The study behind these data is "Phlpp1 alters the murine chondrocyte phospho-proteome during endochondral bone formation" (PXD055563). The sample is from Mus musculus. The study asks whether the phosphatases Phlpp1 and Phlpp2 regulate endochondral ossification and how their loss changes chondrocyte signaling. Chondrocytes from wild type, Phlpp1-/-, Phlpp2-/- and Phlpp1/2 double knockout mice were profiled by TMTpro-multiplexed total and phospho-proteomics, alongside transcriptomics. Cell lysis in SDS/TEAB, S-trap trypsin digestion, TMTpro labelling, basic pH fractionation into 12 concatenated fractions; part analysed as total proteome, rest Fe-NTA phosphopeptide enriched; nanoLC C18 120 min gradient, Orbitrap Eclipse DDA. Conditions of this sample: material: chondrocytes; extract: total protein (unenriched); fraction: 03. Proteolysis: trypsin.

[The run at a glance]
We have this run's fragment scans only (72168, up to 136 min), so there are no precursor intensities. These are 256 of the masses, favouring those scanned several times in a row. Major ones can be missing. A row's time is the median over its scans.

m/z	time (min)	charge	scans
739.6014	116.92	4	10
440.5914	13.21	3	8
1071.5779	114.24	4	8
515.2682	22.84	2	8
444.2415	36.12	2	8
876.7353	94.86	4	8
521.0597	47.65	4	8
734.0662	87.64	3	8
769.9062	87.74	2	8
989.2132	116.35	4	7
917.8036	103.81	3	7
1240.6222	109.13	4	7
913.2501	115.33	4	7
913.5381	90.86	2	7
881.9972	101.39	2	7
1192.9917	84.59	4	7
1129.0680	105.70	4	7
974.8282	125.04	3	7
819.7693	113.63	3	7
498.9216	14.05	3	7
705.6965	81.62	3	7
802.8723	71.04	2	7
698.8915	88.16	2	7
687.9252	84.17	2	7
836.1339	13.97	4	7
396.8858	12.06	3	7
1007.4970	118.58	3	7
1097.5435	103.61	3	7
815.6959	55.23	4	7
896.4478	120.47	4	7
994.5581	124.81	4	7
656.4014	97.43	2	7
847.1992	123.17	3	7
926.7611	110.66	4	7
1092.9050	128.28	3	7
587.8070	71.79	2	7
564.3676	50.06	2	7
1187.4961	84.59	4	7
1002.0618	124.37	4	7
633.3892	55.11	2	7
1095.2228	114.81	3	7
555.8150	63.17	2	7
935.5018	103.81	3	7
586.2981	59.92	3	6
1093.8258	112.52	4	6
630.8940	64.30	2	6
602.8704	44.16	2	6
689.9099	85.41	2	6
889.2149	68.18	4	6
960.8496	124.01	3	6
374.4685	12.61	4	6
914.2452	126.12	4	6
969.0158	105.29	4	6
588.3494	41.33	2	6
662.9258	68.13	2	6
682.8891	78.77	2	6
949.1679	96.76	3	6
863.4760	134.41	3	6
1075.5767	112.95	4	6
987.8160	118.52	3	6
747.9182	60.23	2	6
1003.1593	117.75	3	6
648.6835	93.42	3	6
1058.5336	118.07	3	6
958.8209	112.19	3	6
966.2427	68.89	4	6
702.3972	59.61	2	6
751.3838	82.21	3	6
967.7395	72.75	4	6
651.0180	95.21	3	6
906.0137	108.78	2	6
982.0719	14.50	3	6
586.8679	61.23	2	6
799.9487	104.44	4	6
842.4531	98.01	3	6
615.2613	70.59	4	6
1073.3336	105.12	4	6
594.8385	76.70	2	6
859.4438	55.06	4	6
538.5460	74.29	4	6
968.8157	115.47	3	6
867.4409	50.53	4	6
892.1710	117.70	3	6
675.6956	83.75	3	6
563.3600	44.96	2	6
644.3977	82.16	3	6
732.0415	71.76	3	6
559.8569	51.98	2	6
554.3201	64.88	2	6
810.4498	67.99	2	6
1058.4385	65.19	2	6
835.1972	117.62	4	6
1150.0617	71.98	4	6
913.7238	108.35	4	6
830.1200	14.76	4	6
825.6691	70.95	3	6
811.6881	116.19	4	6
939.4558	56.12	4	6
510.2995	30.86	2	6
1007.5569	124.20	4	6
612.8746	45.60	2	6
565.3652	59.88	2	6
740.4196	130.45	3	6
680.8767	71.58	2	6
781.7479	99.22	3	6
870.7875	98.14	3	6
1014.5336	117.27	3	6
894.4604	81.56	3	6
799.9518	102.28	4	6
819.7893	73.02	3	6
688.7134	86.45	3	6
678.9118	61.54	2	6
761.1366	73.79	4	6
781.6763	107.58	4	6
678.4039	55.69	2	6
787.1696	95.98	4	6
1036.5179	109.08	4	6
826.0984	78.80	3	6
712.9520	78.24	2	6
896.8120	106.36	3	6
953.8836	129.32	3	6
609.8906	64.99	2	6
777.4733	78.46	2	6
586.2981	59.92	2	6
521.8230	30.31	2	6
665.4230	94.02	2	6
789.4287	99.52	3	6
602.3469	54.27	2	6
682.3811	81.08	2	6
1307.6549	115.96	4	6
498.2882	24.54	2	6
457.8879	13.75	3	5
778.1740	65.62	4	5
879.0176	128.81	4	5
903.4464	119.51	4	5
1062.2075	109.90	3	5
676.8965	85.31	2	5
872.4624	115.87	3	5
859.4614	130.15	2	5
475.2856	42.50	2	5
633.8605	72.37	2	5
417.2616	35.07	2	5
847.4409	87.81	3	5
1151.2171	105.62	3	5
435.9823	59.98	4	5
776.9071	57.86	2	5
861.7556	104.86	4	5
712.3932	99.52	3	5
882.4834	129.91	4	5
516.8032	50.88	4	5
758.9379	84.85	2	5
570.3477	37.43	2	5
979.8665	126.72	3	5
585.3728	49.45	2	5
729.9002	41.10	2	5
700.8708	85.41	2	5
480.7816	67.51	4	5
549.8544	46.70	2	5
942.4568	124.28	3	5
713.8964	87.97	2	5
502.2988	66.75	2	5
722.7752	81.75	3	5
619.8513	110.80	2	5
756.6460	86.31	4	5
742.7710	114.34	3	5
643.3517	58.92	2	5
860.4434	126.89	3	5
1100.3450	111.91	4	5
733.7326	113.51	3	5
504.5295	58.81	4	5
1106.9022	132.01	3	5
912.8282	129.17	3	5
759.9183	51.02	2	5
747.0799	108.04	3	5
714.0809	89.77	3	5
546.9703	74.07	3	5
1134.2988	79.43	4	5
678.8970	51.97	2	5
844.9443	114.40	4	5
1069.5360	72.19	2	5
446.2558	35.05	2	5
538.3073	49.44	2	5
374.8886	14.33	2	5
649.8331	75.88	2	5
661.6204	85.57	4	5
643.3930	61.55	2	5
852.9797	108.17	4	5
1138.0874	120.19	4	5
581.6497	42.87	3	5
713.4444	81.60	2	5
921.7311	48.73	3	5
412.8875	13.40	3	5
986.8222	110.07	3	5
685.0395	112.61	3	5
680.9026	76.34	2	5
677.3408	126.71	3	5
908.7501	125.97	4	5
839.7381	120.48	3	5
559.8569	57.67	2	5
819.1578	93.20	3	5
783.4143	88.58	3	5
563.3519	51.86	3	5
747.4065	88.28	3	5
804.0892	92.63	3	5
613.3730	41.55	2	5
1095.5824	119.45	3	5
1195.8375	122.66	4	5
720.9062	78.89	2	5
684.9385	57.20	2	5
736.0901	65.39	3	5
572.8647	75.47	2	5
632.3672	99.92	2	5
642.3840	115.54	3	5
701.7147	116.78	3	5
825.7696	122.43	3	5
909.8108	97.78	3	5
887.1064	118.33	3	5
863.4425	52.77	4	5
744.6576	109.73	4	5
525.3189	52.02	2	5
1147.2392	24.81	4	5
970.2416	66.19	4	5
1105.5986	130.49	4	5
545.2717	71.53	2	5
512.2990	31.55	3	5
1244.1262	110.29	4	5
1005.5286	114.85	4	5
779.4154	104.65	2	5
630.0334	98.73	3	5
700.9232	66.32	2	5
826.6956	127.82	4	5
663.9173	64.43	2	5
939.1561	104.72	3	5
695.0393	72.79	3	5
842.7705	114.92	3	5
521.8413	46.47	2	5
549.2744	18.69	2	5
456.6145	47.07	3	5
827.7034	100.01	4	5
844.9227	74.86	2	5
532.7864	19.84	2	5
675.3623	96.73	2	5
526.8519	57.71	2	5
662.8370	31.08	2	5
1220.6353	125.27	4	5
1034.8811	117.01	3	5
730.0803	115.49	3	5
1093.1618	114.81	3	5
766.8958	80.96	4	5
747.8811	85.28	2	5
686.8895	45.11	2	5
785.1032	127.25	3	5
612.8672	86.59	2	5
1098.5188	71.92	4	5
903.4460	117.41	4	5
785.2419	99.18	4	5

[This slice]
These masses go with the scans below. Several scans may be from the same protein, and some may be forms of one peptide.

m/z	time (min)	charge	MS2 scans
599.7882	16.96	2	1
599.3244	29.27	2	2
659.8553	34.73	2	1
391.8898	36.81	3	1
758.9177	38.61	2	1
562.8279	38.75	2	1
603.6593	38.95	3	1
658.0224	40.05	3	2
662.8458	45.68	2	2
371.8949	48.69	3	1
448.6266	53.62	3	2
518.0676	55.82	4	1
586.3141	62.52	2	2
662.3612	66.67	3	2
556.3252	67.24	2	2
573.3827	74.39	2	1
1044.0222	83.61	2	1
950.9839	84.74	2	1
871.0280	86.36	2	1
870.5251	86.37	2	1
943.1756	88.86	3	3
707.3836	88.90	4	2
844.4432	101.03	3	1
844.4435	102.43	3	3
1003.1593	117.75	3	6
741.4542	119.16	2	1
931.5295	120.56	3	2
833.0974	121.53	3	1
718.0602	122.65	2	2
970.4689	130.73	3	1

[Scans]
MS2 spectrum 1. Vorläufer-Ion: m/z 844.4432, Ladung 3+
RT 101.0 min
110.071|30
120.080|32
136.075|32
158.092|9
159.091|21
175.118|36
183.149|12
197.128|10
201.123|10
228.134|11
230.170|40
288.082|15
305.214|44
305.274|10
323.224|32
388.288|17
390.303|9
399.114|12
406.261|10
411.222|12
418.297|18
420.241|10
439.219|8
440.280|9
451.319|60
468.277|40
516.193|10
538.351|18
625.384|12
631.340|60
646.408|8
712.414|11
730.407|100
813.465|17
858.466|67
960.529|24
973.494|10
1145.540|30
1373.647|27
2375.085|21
Putative peptide: [TMTpro]-YYVQDGDLDVVFTSSSK[TMTpro] [0.99]
Assignments: {"120.08": "immonium F", "136.08": "immonium Y", "228.13": "internal VQ", "288.08": "internal DGD", "305.21": "intact tag", "440.28": "a(1)", "451.32": "y(1)", "468.28": "b(1)", "538.35": "y(2)", "625.38": "y(3)", "631.34": "b(2)", "712.41": "y(4)", "730.41": "b(3)", "813.47": "y(5)", "858.47": "b(4)", "960.53": "y(6)", "973.49": "b(5)", "1145.54": "b(7)", "1373.65": "b(9)"}

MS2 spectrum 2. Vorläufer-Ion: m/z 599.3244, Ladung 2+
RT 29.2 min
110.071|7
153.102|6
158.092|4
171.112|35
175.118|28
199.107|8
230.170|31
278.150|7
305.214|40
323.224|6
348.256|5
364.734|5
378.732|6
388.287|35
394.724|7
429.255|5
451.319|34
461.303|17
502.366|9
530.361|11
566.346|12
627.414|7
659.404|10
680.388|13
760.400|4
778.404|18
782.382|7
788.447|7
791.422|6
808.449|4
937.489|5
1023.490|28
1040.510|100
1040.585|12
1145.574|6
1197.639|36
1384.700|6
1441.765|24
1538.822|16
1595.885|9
Putative peptide: no reliable match

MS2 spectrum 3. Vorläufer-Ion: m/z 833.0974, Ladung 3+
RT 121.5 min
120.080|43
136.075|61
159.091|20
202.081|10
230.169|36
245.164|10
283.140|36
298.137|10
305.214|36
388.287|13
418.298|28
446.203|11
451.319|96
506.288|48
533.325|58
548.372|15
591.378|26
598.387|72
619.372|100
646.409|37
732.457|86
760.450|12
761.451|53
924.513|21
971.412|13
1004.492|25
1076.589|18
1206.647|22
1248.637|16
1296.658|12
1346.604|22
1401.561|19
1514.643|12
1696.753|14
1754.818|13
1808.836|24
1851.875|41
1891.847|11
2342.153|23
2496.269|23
Putative peptide: [TMTpro]-LDLPPYESFDELWDK[TMTpro] with a sodium ion in place of a proton (+21.982 Da); the site is not settled [0.40]
Assignments: {"120.08": "immonium F", "136.08": "immonium Y", "159.09": "immonium W", "305.21": "intact tag", "418.30": "b(1)", "451.32": "y(1)", "533.33": "b(2)", "646.41": "b(3)", "1754.82": "y(11)", "1851.88": "y(12)"}

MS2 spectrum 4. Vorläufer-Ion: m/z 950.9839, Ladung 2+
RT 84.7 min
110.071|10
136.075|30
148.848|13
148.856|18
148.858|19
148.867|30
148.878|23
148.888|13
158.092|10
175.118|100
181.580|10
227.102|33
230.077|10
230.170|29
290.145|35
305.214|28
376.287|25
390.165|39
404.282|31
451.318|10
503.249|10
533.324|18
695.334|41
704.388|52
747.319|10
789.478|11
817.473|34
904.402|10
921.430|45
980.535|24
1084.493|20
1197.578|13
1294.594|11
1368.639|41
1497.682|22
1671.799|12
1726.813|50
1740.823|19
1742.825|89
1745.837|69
Putative peptide: [TMTpro]-VEGNLYPEYLEDR [0.99]
Assignments: {"136.08": "immonium Y", "158.09": "y(1)-NH3", "175.12": "y(1)", "227.10": "internal PE", "290.15": "y(2)", "305.21": "intact tag", "376.29": "a(1)", "390.17": "internal YPE", "404.28": "b(1)", "503.25": "internal LYPE", "533.32": "b(2)", "695.33": "y(5)", "704.39": "b(4)", "747.32": "internal PEYLED", "789.48": "a(5)", "817.47": "b(5)", "904.40": "y(7)-NH3", "921.43": "y(7)", "980.54": "b(6)", "1084.49": "y(8)", "1197.58": "y(9)", "1294.59": "y(10)-NH3", "1368.64": "y(11)", "1497.68": "y(12)"}

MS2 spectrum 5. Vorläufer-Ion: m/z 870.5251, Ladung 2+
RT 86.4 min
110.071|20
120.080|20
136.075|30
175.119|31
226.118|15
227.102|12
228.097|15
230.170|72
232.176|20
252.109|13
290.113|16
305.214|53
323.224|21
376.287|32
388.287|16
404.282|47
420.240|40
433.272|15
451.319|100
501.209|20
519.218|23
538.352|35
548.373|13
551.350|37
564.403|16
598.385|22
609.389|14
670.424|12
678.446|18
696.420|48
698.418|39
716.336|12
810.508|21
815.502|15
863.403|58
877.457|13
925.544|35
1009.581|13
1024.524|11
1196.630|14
Putative peptide: [TMTpro]-VFFINHNIK[TMTpro] [0.99]
Assignments: {"110.07": "immonium H", "120.08": "immonium F", "305.21": "intact tag", "376.29": "a(1)", "404.28": "b(1)", "451.32": "y(1)", "551.35": "b(2)", "564.40": "y(2)", "670.42": "a(3)", "678.45": "y(3)", "698.42": "b(3)", "815.50": "y(4)", "925.54": "b(5)"}

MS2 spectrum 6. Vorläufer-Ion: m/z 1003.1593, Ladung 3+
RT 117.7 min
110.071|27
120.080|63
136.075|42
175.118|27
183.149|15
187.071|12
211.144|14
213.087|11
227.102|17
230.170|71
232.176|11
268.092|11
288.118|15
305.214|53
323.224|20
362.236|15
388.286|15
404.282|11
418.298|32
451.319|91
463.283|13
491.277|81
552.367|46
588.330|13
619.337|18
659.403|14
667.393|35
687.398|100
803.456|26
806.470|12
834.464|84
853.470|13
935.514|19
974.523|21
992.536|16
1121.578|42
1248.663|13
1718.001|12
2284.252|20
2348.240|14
Putative peptide: [TMTpro]-GEPVFTGEVDC[Carbamidomethyl]TYFFTWDTK[TMTpro] [0.99]
Assignments: {"120.08": "immonium F", "136.08": "immonium Y", "187.07": "internal GE", "227.10": "internal EP", "288.12": "internal TGE", "305.21": "intact tag", "362.24": "b(1)", "451.32": "y(1)", "463.28": "a(2)", "491.28": "b(2)", "552.37": "y(2)", "588.33": "b(3)", "659.40": "a(4)", "667.39": "y(3)", "687.40": "b(4)", "806.47": "a(5)", "834.46": "b(5)", "853.47": "y(4)", "935.51": "b(6)", "974.52": "b(7)-H2O", "992.54": "b(7)", "1121.58": "b(8)", "1248.66": "y(7)"}

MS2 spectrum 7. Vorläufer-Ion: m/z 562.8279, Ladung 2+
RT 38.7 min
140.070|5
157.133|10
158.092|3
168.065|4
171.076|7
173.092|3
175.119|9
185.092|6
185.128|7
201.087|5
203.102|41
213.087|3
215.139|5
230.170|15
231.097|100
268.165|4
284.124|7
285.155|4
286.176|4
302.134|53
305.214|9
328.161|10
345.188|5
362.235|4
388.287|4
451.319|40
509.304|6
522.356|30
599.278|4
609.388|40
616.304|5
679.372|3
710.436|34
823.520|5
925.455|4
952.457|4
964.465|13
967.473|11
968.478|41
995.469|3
Putative peptide: TEALTSAK[TMTpro] [0.99]
Assignments: {"157.13": "internal AL-CO", "173.09": "internal EA-CO", "185.13": "internal AL", "201.09": "internal EA", "203.10": "a(2)", "213.09": "b(2)-H2O", "215.14": "internal LT", "231.10": "b(2)", "268.17": "internal ALT-H2O", "284.12": "b(3)-H2O", "286.18": "internal ALT", "302.13": "b(3)", "305.21": "intact tag", "451.32": "y(1)", "522.36": "y(2)", "609.39": "y(3)", "710.44": "y(4)", "823.52": "y(5)"}

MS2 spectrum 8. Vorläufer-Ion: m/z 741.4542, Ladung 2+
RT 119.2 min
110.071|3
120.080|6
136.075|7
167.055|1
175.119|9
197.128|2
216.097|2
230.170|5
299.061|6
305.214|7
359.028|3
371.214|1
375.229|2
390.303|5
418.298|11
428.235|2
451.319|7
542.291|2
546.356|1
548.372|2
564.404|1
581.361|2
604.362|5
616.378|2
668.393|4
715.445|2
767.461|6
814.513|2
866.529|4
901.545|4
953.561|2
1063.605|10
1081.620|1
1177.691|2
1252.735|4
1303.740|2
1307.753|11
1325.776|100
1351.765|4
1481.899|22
Putative peptide: [TMTpro]-LYSVVSQLIR [0.99]
Assignments: {"136.08": "immonium Y", "175.12": "y(1)", "305.21": "intact tag", "390.30": "a(1)", "418.30": "b(1)", "581.36": "b(2)", "616.38": "y(5)", "668.39": "b(3)", "715.45": "y(6)", "767.46": "b(4)", "814.51": "y(7)", "866.53": "b(5)", "901.55": "y(8)", "953.56": "b(6)", "1063.61": "b(7)-H2O", "1081.62": "b(7)", "1481.90": "precursor"}

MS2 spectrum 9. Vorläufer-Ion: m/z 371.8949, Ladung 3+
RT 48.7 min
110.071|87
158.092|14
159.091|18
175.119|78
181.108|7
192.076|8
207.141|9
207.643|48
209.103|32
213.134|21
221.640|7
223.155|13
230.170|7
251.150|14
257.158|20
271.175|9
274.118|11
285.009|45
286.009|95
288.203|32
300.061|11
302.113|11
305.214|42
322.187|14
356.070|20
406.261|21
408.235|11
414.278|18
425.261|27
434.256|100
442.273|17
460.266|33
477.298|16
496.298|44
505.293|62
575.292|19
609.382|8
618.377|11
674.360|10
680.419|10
Putative peptide: [TMTpro]-EALAHLR [0.99]
Assignments: {"110.07": "immonium H", "158.09": "y(1)-NH3", "175.12": "y(1)", "181.11": "internal AH-CO", "209.10": "internal AH", "213.13": "y(3)²⁺", "223.16": "internal HL-CO", "251.15": "internal HL", "271.18": "y(2)-NH3", "288.20": "y(2)", "305.21": "intact tag", "322.19": "internal LAH", "406.26": "a(1)", "408.24": "y(3)-NH3", "425.26": "y(3)", "434.26": "b(1)", "477.30": "a(2)", "496.30": "y(4)", "505.29": "b(2)", "609.38": "y(5)", "618.38": "b(3)", "680.42": "y(6)"}

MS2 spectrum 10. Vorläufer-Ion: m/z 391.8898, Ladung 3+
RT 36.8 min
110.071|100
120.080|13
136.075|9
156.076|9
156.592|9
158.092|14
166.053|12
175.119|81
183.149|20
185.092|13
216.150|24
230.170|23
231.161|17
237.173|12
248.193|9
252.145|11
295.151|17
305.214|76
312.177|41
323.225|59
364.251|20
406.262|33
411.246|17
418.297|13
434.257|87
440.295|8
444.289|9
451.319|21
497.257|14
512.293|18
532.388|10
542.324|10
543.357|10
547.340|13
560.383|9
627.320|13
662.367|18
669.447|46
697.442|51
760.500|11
Putative peptide: [TMTpro]-ELDTVHR [0.99]
Assignments: {"110.07": "immonium H", "156.59": "y(2)²⁺", "158.09": "y(1)-NH3", "175.12": "y(1)", "295.15": "y(2)-NH3", "305.21": "intact tag", "312.18": "y(2)", "406.26": "a(1)", "411.25": "y(3)", "434.26": "b(1)", "512.29": "y(4)", "547.34": "b(2)", "627.32": "y(5)", "662.37": "b(3)"}

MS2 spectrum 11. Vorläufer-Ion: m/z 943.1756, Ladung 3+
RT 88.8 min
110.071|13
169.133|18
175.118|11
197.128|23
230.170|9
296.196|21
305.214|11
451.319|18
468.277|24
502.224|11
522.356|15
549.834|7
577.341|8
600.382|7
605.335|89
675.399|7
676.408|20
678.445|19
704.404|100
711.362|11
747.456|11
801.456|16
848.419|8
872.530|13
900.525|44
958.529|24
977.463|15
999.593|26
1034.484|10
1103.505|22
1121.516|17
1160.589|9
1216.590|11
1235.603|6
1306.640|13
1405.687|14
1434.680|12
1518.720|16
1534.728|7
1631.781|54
Putative peptide: [TMTpro]-YENHEGSLAETVSISNLGVAK[TMTpro] as its M+1 isotope [0.98]
Assignments: {"110.07": "immonium H", "305.21": "intact tag", "451.32": "y(1)", "468.28": "b(1)", "522.36": "y(2)", "678.45": "y(4)", "711.36": "b(3)", "848.42": "b(4)", "977.46": "b(5)", "1034.48": "b(6)", "1103.51": "b(7)-H2O", "1121.52": "b(7)", "1216.59": "b(8)-H2O", "1434.68": "b(10)"}

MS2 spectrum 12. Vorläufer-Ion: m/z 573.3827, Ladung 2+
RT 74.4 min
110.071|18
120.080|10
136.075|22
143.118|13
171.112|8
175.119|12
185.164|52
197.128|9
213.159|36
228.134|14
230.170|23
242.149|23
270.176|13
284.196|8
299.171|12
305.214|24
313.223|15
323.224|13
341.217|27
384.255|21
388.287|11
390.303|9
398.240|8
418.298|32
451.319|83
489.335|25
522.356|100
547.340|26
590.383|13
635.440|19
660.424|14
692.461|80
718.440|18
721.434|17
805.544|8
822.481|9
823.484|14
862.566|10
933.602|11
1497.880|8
Putative peptide: VIAGIGLAK[TMTpro] [0.99]
Assignments: {"143.12": "internal GI-CO", "171.11": "internal GI", "185.16": "a(2)", "213.16": "b(2)", "228.13": "internal GIG", "242.15": "internal IAG", "284.20": "b(3)", "299.17": "internal AGIG", "305.21": "intact tag", "313.22": "a(4)", "341.22": "b(4)", "451.32": "y(1)", "522.36": "y(2)", "635.44": "y(3)", "692.46": "y(4)", "805.54": "y(5)", "862.57": "y(6)", "933.60": "y(7)"}

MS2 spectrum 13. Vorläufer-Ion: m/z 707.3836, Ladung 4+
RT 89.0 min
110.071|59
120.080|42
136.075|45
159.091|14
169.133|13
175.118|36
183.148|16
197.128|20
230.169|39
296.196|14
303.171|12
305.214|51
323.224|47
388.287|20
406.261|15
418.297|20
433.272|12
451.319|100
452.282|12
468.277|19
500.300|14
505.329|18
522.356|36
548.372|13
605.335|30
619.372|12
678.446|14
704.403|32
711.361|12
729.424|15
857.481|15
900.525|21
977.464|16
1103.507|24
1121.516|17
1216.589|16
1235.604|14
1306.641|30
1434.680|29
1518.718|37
Putative peptide: [TMTpro]-YENHEGSLAETVSISNLGVAK[TMTpro] [0.90]
Assignments: {"110.07": "immonium H", "136.08": "immonium Y", "305.21": "intact tag", "451.32": "y(1)", "468.28": "b(1)", "505.33": "y(2)-NH3", "522.36": "y(2)", "678.45": "y(4)", "711.36": "b(3)", "977.46": "b(5)", "1103.51": "b(7)-H2O", "1121.52": "b(7)", "1216.59": "b(8)-H2O", "1434.68": "b(10)"}

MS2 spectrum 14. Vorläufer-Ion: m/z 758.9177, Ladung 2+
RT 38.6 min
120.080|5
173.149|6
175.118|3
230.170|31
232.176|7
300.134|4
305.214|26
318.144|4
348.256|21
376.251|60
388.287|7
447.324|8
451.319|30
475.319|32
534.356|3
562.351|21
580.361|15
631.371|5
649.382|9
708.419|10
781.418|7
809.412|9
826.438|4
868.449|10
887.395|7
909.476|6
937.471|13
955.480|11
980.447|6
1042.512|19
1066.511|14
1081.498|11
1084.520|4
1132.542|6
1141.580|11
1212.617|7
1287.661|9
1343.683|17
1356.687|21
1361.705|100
Putative peptide: [TMTpro]-AVSSC[Carbamidomethyl]QEK[TMTpro] [0.99]
Assignments: {"305.21": "intact tag", "348.26": "a(1)", "376.25": "b(1)", "447.32": "a(2)", "451.32": "y(1)", "475.32": "b(2)", "534.36": "a(3)", "562.35": "b(3)", "580.36": "y(2)", "631.37": "b(4)-H2O", "649.38": "b(4)", "708.42": "y(3)", "781.42": "a(5)", "809.41": "b(5)", "868.45": "y(4)", "909.48": "a(6)", "937.47": "b(6)", "955.48": "y(5)", "1042.51": "y(6)", "1066.51": "b(7)", "1141.58": "y(7)"}

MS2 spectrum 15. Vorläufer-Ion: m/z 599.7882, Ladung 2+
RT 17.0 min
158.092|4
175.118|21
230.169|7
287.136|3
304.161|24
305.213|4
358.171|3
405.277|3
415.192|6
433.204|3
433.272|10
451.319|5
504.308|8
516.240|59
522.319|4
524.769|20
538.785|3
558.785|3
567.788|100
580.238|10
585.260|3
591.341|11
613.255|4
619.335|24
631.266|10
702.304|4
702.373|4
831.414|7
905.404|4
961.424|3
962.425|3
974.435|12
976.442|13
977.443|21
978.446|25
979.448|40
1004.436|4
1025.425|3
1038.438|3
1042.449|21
Putative peptide: [TMTpro]-QAN[Deamidated]M[Oxidation]EER [0.99]
Assignments: {"158.09": "y(1)-NH3", "175.12": "y(1)", "287.14": "y(2)-NH3", "304.16": "y(2)", "305.21": "intact tag", "405.28": "a(1)", "415.19": "y(3)-H2O", "433.20": "y(3)", "433.27": "b(1)", "504.31": "b(2)", "516.24": "y(4)-CH4SO", "567.79": "precursor-CH4SO²⁺", "580.24": "y(4)", "591.34": "a(3)", "619.34": "b(3)", "631.27": "y(5)-CH4SO", "702.30": "y(6)-CH4SO", "702.37": "b(4)-CH4SO", "831.41": "b(5)-CH4SO"}

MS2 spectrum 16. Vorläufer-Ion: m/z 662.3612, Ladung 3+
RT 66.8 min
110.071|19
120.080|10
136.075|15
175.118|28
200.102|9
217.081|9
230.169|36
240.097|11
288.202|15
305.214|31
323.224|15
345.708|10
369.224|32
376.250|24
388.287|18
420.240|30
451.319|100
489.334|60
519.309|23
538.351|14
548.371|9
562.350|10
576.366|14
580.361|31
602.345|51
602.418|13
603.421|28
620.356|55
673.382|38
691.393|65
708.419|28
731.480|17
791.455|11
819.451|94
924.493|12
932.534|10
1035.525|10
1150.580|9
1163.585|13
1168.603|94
Putative peptide: [TMTpro]-DVTAQLESEQEK[TMTpro] [0.99]
Assignments: {"200.10": "internal AQ", "217.08": "internal ES", "305.21": "intact tag", "345.71": "y(3)-H2O²⁺", "420.24": "b(1)", "451.32": "y(1)", "519.31": "b(2)", "562.35": "y(2)-H2O", "580.36": "y(2)", "602.35": "b(3)-H2O", "620.36": "b(3)", "673.38": "b(4)-H2O", "691.39": "b(4)", "708.42": "y(3)", "791.46": "a(5)", "819.45": "b(5)", "924.49": "y(5)", "932.53": "b(6)", "1035.53": "y(6)-H2O"}

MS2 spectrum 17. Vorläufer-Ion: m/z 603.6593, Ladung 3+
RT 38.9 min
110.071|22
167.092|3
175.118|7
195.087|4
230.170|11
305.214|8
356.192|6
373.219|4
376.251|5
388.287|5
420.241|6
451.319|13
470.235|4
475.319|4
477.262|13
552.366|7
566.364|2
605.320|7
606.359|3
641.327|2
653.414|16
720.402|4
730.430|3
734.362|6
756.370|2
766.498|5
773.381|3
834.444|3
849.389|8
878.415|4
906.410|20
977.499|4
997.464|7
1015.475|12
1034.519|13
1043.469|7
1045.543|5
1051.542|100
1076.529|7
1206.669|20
Putative peptide: [TMTpro]-DGQEN[Deamidated]GHITTK[TMTpro] [0.99]
Assignments: {"110.07": "immonium H", "305.21": "intact tag", "420.24": "b(1)", "451.32": "y(1)", "477.26": "b(2)", "552.37": "y(2)", "605.32": "b(3)", "653.41": "y(3)", "734.36": "b(4)", "766.50": "y(4)", "849.39": "b(5)", "878.42": "a(6)", "906.41": "b(6)", "1015.48": "a(7)", "1043.47": "b(7)"}

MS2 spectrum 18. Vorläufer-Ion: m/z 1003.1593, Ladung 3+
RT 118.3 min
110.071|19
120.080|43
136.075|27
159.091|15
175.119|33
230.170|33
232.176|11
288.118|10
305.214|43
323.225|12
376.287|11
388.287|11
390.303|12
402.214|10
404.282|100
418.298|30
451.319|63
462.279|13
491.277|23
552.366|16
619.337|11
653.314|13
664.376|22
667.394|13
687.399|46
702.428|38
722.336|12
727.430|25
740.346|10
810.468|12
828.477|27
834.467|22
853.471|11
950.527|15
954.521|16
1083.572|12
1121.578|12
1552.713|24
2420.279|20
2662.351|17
The same precursor as scan 6. Shared peaks include scan 6's b(2), b(4), b(5), b(8), y(1), y(2), y(3) and y(4).
Putative peptide: [TMTpro]-GEPVFTGEVDC[Carbamidomethyl]TYFFTWDTK[TMTpro] [0.90]
Assignments: {"120.08": "immonium F", "136.08": "immonium Y", "159.09": "immonium W", "288.12": "internal TGE", "305.21": "intact tag", "451.32": "y(1)", "491.28": "b(2)", "552.37": "y(2)", "667.39": "y(3)", "687.40": "b(4)", "834.47": "b(5)", "853.47": "y(4)", "954.52": "y(5)", "1083.57": "y(6)-H2O", "1121.58": "b(8)"}

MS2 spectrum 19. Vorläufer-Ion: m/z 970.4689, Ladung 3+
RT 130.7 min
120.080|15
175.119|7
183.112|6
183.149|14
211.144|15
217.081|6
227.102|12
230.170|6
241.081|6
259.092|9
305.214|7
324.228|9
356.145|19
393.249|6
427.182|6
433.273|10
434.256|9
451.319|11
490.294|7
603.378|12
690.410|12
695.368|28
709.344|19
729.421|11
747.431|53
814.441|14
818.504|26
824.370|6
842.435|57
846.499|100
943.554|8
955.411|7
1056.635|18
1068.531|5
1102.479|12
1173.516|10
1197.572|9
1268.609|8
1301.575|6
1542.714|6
Putative peptide: [TMTpro]-EFNFPEEAVLQQAFMDFQMQR [0.99]
Assignments: {"120.08": "immonium F", "175.12": "y(1)", "305.21": "intact tag", "356.15": "internal PEE", "427.18": "internal PEEA", "434.26": "b(1)", "695.37": "b(3)", "709.34": "y(5)", "814.44": "a(4)", "824.37": "y(6)", "842.44": "b(4)", "955.41": "y(7)", "1068.53": "b(6)", "1102.48": "y(8)", "1173.52": "y(9)", "1197.57": "b(7)", "1268.61": "b(8)", "1301.58": "y(10)", "1542.71": "y(12)"}

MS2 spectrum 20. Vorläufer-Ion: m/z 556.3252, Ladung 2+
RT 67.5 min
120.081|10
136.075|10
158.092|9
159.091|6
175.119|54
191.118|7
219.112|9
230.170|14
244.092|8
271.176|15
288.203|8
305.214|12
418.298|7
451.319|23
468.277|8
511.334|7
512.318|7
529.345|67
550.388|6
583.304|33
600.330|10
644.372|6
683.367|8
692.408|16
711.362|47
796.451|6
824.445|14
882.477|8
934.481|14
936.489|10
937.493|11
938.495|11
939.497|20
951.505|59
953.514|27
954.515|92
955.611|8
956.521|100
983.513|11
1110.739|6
Putative peptide: [TMTpro]-DGSFLIR [0.85]
Assignments: {"120.08": "immonium F", "158.09": "y(1)-NH3", "175.12": "y(1)", "271.18": "y(2)-NH3", "288.20": "y(2)", "305.21": "intact tag", "683.37": "a(4)", "692.41": "y(6)", "711.36": "b(4)", "796.45": "a(5)", "824.45": "b(5)"}

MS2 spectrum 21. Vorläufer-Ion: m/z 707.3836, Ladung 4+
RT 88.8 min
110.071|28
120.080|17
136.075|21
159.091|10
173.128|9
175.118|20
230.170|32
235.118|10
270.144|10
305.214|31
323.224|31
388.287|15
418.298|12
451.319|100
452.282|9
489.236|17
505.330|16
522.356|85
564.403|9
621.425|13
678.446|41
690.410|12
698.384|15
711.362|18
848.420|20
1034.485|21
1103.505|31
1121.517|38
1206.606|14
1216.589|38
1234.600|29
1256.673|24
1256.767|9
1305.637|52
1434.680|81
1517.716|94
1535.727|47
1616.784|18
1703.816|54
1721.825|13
The same precursor as scan 13 and at about the same time. Recurring here: scan 13's b(3), b(7), b(10), y(1), y(2) and y(4).
Putative peptide: [TMTpro]-YENHEGSLAETVSISNLGVAK[TMTpro] [0.99]
Assignments: {"110.07": "immonium H", "136.08": "immonium Y", "305.21": "intact tag", "451.32": "y(1)", "489.24": "b(5)²⁺", "505.33": "y(2)-NH3", "522.36": "y(2)", "621.43": "y(3)", "678.45": "y(4)", "711.36": "b(3)", "848.42": "b(4)", "1034.49": "b(6)", "1103.51": "b(7)-H2O", "1121.52": "b(7)", "1206.61": "a(8)", "1216.59": "b(8)-H2O", "1234.60": "b(8)", "1305.64": "b(9)", "1434.68": "b(10)", "1517.72": "b(11)-H2O", "1535.73": "b(11)", "1616.78": "b(12)-H2O", "1703.82": "b(13)-H2O", "1721.83": "b(13)"}

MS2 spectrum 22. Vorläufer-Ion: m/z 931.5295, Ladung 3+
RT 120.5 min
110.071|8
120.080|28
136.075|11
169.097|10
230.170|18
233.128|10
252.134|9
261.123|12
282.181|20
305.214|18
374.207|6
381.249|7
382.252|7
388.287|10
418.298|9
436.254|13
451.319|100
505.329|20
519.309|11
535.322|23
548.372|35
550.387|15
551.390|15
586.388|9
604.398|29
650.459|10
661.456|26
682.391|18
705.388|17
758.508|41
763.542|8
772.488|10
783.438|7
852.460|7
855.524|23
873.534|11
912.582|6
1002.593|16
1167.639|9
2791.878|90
Putative peptide: [TMTpro]-LSVPATFM[Oxidation]LVSLDEGPGPPIK[TMTpro] [0.98]
Assignments: {"120.08": "immonium F", "169.10": "internal PA", "252.13": "internal PGP", "305.21": "intact tag", "418.30": "b(1)", "451.32": "y(1)", "505.33": "b(2)", "586.39": "b(3)-H2O", "604.40": "b(3)", "661.46": "y(3)", "758.51": "y(4)", "772.49": "b(5)", "855.52": "b(6)-H2O", "873.53": "b(6)", "912.58": "y(6)", "1002.59": "b(7)-H2O", "1167.64": "b(8)"}

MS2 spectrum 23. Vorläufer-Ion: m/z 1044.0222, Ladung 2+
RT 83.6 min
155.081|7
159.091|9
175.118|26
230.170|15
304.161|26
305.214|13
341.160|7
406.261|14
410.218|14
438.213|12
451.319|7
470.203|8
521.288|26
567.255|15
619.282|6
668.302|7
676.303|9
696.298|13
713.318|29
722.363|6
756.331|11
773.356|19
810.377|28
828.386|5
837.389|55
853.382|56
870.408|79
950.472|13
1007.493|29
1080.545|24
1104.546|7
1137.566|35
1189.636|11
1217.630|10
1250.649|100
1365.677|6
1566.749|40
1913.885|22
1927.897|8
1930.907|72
Putative peptide: [TMTpro]-TDSNDLGPLPPGWEER [0.99]
Assignments: {"155.08": "internal GP", "159.09": "immonium W", "175.12": "y(1)", "304.16": "y(2)", "305.21": "intact tag", "341.16": "internal PGW", "406.26": "b(1)", "438.21": "internal PPGW", "470.20": "internal PGWE", "521.29": "b(2)", "567.26": "internal PPGWE", "619.28": "y(4)", "676.30": "y(5)", "696.30": "internal PPGWEE", "722.36": "b(4)", "756.33": "y(6)-NH3", "773.36": "y(6)", "837.39": "b(5)", "853.38": "y(7)-NH3", "870.41": "y(7)", "950.47": "b(6)", "1007.49": "b(7)", "1080.55": "y(9)", "1104.55": "b(8)", "1137.57": "y(10)", "1189.64": "a(9)", "1217.63": "b(9)", "1250.65": "y(11)", "1365.68": "y(12)", "1566.75": "y(14)"}

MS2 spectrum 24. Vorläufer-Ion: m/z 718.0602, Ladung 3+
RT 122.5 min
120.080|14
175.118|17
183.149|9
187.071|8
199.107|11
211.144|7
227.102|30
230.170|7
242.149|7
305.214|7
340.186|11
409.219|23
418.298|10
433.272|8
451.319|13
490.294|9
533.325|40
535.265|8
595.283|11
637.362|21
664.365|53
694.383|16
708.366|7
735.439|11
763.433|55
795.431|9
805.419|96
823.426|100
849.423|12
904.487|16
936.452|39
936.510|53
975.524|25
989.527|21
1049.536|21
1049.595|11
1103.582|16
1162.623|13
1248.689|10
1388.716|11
Putative peptide: [TMTpro]-QGFGELLQAVPLADSFR [0.99]
Assignments: {"120.08": "immonium F", "175.12": "y(1)", "183.15": "internal PL-CO", "187.07": "internal GE", "211.14": "internal PL", "242.15": "internal LQ", "305.21": "intact tag", "409.22": "y(3)", "433.27": "b(1)", "490.29": "b(2)", "595.28": "y(5)", "637.36": "b(3)", "694.38": "b(4)", "708.37": "y(6)", "795.43": "a(5)", "805.42": "y(7)", "823.43": "b(5)", "904.49": "y(8)", "936.51": "b(6)", "975.52": "y(9)", "1049.60": "b(7)", "1103.58": "y(10)", "1248.69": "b(9)"}
Probably mixed in: [TMTpro]-IDMVPELLSSNLC[Carbamidomethyl]SLR [z=3] - b(2) 533.33, y(4) 535.27, b(3) 664.37, b(4) 763.43, y(7) 849.42, y(8) 936.45, b(6) 989.53, y(9) 1049.54, y(10) 1162.62, y(12) 1388.72

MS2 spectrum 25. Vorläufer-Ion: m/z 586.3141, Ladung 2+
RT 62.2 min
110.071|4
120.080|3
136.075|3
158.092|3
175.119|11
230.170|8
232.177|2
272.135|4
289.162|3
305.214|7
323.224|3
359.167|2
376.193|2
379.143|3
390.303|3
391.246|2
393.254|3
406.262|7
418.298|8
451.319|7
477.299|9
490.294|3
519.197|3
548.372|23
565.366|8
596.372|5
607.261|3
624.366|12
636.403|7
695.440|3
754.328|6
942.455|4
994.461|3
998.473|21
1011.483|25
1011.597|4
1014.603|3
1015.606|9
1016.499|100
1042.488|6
Putative peptide: [TMTpro]-LFAC[Carbamidomethyl]SNR [0.99]
Assignments: {"120.08": "immonium F", "158.09": "y(1)-NH3", "175.12": "y(1)", "272.14": "y(2)-NH3", "289.16": "y(2)", "305.21": "intact tag", "359.17": "y(3)-NH3", "376.19": "y(3)", "390.30": "a(1)", "418.30": "b(1)", "519.20": "y(4)-NH3", "565.37": "b(2)", "607.26": "y(5)", "636.40": "b(3)", "754.33": "y(6)"}

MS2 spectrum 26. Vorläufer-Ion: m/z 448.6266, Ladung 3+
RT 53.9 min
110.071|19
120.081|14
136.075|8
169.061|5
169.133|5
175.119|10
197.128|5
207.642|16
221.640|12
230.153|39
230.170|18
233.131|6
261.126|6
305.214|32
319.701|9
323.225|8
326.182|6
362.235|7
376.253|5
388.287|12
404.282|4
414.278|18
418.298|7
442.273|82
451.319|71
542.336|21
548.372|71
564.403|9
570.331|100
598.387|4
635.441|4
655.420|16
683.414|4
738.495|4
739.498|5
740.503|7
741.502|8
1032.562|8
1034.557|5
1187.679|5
Putative peptide: [TMTpro]-GLHALPK[TMTpro] [0.95]
Assignments: {"110.07": "immonium H", "305.21": "intact tag", "362.24": "b(1)", "451.32": "y(1)", "548.37": "y(2)", "655.42": "a(4)", "683.41": "b(4)"}

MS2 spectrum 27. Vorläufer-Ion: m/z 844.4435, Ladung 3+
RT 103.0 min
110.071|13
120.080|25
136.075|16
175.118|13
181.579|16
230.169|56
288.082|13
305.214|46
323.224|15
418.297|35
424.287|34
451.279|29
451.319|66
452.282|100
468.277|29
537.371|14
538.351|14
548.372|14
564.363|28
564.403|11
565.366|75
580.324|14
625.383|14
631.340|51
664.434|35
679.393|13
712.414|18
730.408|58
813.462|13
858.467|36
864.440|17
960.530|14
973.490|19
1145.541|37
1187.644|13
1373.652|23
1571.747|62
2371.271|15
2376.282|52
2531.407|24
The same precursor as scan 1, but 2 min later. Recurring here: scan 1's b(7), b(9), y(1), y(2), y(3), y(4), y(5) and y(6).
Putative peptide: [TMTpro]-YYVQDGDLDVVFTSSSK[TMTpro] [0.99]
Assignments: {"120.08": "immonium F", "136.08": "immonium Y", "288.08": "internal DGD", "305.21": "intact tag", "451.32": "y(1)", "468.28": "b(1)", "538.35": "y(2)", "625.38": "y(3)", "631.34": "b(2)", "712.41": "y(4)", "730.41": "b(3)", "813.46": "y(5)", "858.47": "b(4)", "960.53": "y(6)", "973.49": "b(5)", "1145.54": "b(7)", "1373.65": "b(9)"}

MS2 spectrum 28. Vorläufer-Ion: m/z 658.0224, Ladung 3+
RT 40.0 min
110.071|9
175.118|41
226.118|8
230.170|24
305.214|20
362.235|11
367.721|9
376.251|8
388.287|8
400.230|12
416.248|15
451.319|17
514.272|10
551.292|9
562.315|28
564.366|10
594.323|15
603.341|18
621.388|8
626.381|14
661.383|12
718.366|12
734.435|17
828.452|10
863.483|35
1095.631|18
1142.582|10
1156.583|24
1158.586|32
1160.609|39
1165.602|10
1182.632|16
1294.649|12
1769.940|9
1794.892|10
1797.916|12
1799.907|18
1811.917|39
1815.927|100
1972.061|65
Putative peptide: [TMTpro]-GAEVESSQPLRNPQR [0.99]
Assignments: {"175.12": "y(1)", "305.21": "intact tag", "362.24": "b(1)", "400.23": "y(3)", "514.27": "y(4)", "562.32": "b(3)", "661.38": "b(4)", "863.48": "y(7)-NH3", "1165.60": "y(10)-NH3", "1182.63": "y(10)", "1294.65": "y(11)-NH3", "1972.06": "precursor"}

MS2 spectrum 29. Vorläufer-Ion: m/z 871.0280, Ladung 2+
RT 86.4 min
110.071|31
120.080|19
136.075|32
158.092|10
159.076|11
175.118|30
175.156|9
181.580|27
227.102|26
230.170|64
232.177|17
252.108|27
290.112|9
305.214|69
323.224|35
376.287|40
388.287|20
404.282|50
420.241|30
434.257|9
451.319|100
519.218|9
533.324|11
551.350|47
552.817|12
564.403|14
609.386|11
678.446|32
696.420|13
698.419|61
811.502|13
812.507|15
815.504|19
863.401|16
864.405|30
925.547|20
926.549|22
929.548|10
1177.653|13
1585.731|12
Putative peptide: [TMTpro]-VFFINHNIK[TMTpro] as its M+1 isotope [0.99]
Assignments: {"110.07": "immonium H", "120.08": "immonium F", "252.11": "internal NH", "305.21": "intact tag", "376.29": "a(1)", "404.28": "b(1)", "451.32": "y(1)", "551.35": "b(2)", "564.40": "y(2)", "678.45": "y(3)", "698.42": "b(3)", "811.50": "b(4)", "812.51": "b(4) iso1", "815.50": "y(4)", "925.55": "b(5)", "926.55": "b(5) iso1", "929.55": "y(5)"}

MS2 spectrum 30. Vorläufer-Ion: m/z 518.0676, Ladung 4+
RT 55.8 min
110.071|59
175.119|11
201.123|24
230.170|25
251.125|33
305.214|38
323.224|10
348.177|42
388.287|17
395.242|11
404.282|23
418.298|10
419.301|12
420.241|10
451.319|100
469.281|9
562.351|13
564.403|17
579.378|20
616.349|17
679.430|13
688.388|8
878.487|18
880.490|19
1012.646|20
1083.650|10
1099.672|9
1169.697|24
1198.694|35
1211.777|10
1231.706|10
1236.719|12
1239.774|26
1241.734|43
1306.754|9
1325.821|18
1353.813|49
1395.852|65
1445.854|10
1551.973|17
Putative peptide: [TMTpro]-VLIRPEVQNHQK[TMTpro] [0.99]
Assignments: {"110.07": "immonium H", "305.21": "intact tag", "404.28": "b(1)", "451.32": "y(1)", "562.35": "y(2)-NH3", "579.38": "y(2)", "1012.65": "b(6)", "1211.78": "a(8)", "1239.77": "b(8)", "1325.82": "a(9)", "1353.81": "b(9)"}

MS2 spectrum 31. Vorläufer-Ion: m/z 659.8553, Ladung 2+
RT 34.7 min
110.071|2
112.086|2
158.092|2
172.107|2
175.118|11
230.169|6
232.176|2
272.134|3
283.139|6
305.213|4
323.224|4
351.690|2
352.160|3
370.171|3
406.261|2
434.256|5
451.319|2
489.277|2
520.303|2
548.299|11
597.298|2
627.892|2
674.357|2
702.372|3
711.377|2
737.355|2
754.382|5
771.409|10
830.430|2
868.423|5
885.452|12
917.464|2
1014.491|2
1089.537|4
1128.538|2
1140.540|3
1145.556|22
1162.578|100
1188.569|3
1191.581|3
Putative peptide: [TMTpro]-ENPGQSLNR [0.99]
Assignments: {"112.09": "immonium R-NH3", "158.09": "y(1)-NH3", "175.12": "y(1)", "272.13": "y(2)-NH3", "283.14": "internal PGQ", "305.21": "intact tag", "370.17": "internal PGQS", "406.26": "a(1)", "434.26": "b(1)", "489.28": "y(4)", "520.30": "a(2)", "548.30": "b(2)", "597.30": "internal PGQSLN", "674.36": "y(6)", "702.37": "b(4)", "754.38": "y(7)-NH3", "771.41": "y(7)", "830.43": "b(5)", "868.42": "y(8)-NH3", "885.45": "y(8)", "917.46": "b(6)"}

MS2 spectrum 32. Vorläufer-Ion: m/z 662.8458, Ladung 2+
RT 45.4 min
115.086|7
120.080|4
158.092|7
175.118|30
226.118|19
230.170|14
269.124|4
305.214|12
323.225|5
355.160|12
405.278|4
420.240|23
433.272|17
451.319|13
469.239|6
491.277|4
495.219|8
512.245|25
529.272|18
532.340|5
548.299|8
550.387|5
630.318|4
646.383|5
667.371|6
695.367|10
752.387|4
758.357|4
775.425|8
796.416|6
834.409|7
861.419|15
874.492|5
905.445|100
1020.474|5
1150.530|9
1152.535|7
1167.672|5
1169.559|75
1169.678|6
Putative peptide: [TMTpro]-N[Deamidated]AGFTPQER [0.99]
Assignments: {"120.08": "immonium F", "158.09": "y(1)-NH3", "175.12": "y(1)", "226.12": "internal PQ", "305.21": "intact tag", "355.16": "internal PQE", "420.24": "b(1)", "491.28": "b(2)", "512.25": "y(4)-NH3", "529.27": "y(4)", "548.30": "b(3)", "630.32": "y(5)", "667.37": "a(4)", "695.37": "b(4)", "796.42": "b(5)", "834.41": "y(7)", "905.45": "y(8)"}

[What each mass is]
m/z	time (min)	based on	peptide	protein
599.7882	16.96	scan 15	[TMTpro]-QAN[Deamidated]M[Oxidation]EER	Gsn
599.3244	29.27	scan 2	unassigned	-
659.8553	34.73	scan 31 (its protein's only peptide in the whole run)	[TMTpro]-ENPGQSLNR	Cux1 (rests on one peptide)
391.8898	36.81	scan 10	[TMTpro]-ELDTVHR	Plekha5
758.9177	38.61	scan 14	[TMTpro]-AVSSC[Carbamidomethyl]QEK[TMTpro]	Igf2r
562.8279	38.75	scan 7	TEALTSAK[TMTpro]	Gsn
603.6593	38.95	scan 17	[TMTpro]-DGQEN[Deamidated]GHITTK[TMTpro]	Igf2r
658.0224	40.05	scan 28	[TMTpro]-GAEVESSQPLRNPQR	Igf2r
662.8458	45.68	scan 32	[TMTpro]-N[Deamidated]AGFTPQER	Apex1
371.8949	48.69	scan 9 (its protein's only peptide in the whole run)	[TMTpro]-EALAHLR	Dph2 (rests on one peptide)
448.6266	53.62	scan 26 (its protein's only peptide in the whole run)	[TMTpro]-GLHALPK[TMTpro]	Slit3 (rests on one peptide)
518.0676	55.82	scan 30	[TMTpro]-VLIRPEVQNHQK[TMTpro]	Plekha5
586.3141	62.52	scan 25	[TMTpro]-LFAC[Carbamidomethyl]SNR	Gsn
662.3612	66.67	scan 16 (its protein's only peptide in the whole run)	[TMTpro]-DVTAQLESEQEK[TMTpro]	Hmmr (rests on one peptide)
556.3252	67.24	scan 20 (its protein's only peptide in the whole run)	[TMTpro]-DGSFLIR	Blnk (rests on one peptide)
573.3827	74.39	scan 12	VIAGIGLAK[TMTpro]	Nedd4
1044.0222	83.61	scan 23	[TMTpro]-TDSNDLGPLPPGWEER	Nedd4
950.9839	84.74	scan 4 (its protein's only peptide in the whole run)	[TMTpro]-VEGNLYPEYLEDR	Tp53 (rests on one peptide)
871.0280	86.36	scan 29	[TMTpro]-VFFINHNIK[TMTpro] as its M+1 isotope	Nedd4
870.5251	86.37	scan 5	[TMTpro]-VFFINHNIK[TMTpro]	Nedd4
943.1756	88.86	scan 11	[TMTpro]-YENHEGSLAETVSISNLGVAK[TMTpro] as its M+1 isotope	Igf2r
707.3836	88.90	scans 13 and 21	[TMTpro]-YENHEGSLAETVSISNLGVAK[TMTpro]	Igf2r
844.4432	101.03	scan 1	[TMTpro]-YYVQDGDLDVVFTSSSK[TMTpro]	Igf2r
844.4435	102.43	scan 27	[TMTpro]-YYVQDGDLDVVFTSSSK[TMTpro]	Igf2r
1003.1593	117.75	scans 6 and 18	[TMTpro]-GEPVFTGEVDC[Carbamidomethyl]TYFFTWDTK[TMTpro]	Igf2r
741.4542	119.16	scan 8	[TMTpro]-LYSVVSQLIR	Usp9x
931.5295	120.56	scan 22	[TMTpro]-LSVPATFM[Oxidation]LVSLDEGPGPPIK[TMTpro]	Usp9x
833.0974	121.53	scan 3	[TMTpro]-LDLPPYESFDELWDK[TMTpro] with a sodium ion in place of a proton (+21.982 Da); the site is not settled (only a guess)	Nedd4, if the peptide is right
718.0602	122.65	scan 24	[TMTpro]-QGFGELLQAVPLADSFR	Apex1
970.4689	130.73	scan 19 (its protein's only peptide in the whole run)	[TMTpro]-EFNFPEEAVLQQAFMDFQMQR	Ppp6r1 (rests on one peptide)

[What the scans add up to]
- Scans 1, 6, 11, 13, 14, 17, 18, 21, 27 and 28: 6 peptides of Cation-independent mannose-6-phosphate receptor (Igf2r, Q07113). These scans cover residues 439-458, 827-847, 1271-1278, 2208-2224, 2374-2384 and 2418-2432 of its 2483 residues.
- Scans 5, 12, 23 and 29: 3 peptides of E3 ubiquitin-protein ligase NEDD4 (Nedd4, P46935). These scans cover residues 84-92, 454-469 and 476-484 of its 887 residues. Scan 3 may belong here too.
- Scans 7, 15 and 25: 3 peptides of Gelsolin (Gsn, P13020). These scans cover residues 347-353, 667-673 and 719-726 of its 780 residues.
- Scans 8 and 22: 2 peptides of Ubiquitin carboxyl-terminal hydrolase 9X (Usp9x, P70398). These scans cover residues 2199-2219 and 2228-2237 of its 2559 residues.
- Scans 10 and 30: 2 peptides of Pleckstrin homology domain containing, family A member 5 (Plekha5, E9Q6H8). These scans cover residues 305-316 and 1119-1125 of its 1269 residues.
- Scans 24 and 32: 2 peptides of DNA repair nuclease/redox regulator APEX1 (Apex1, P28352). These scans cover residues 228-253 of its 317 residues.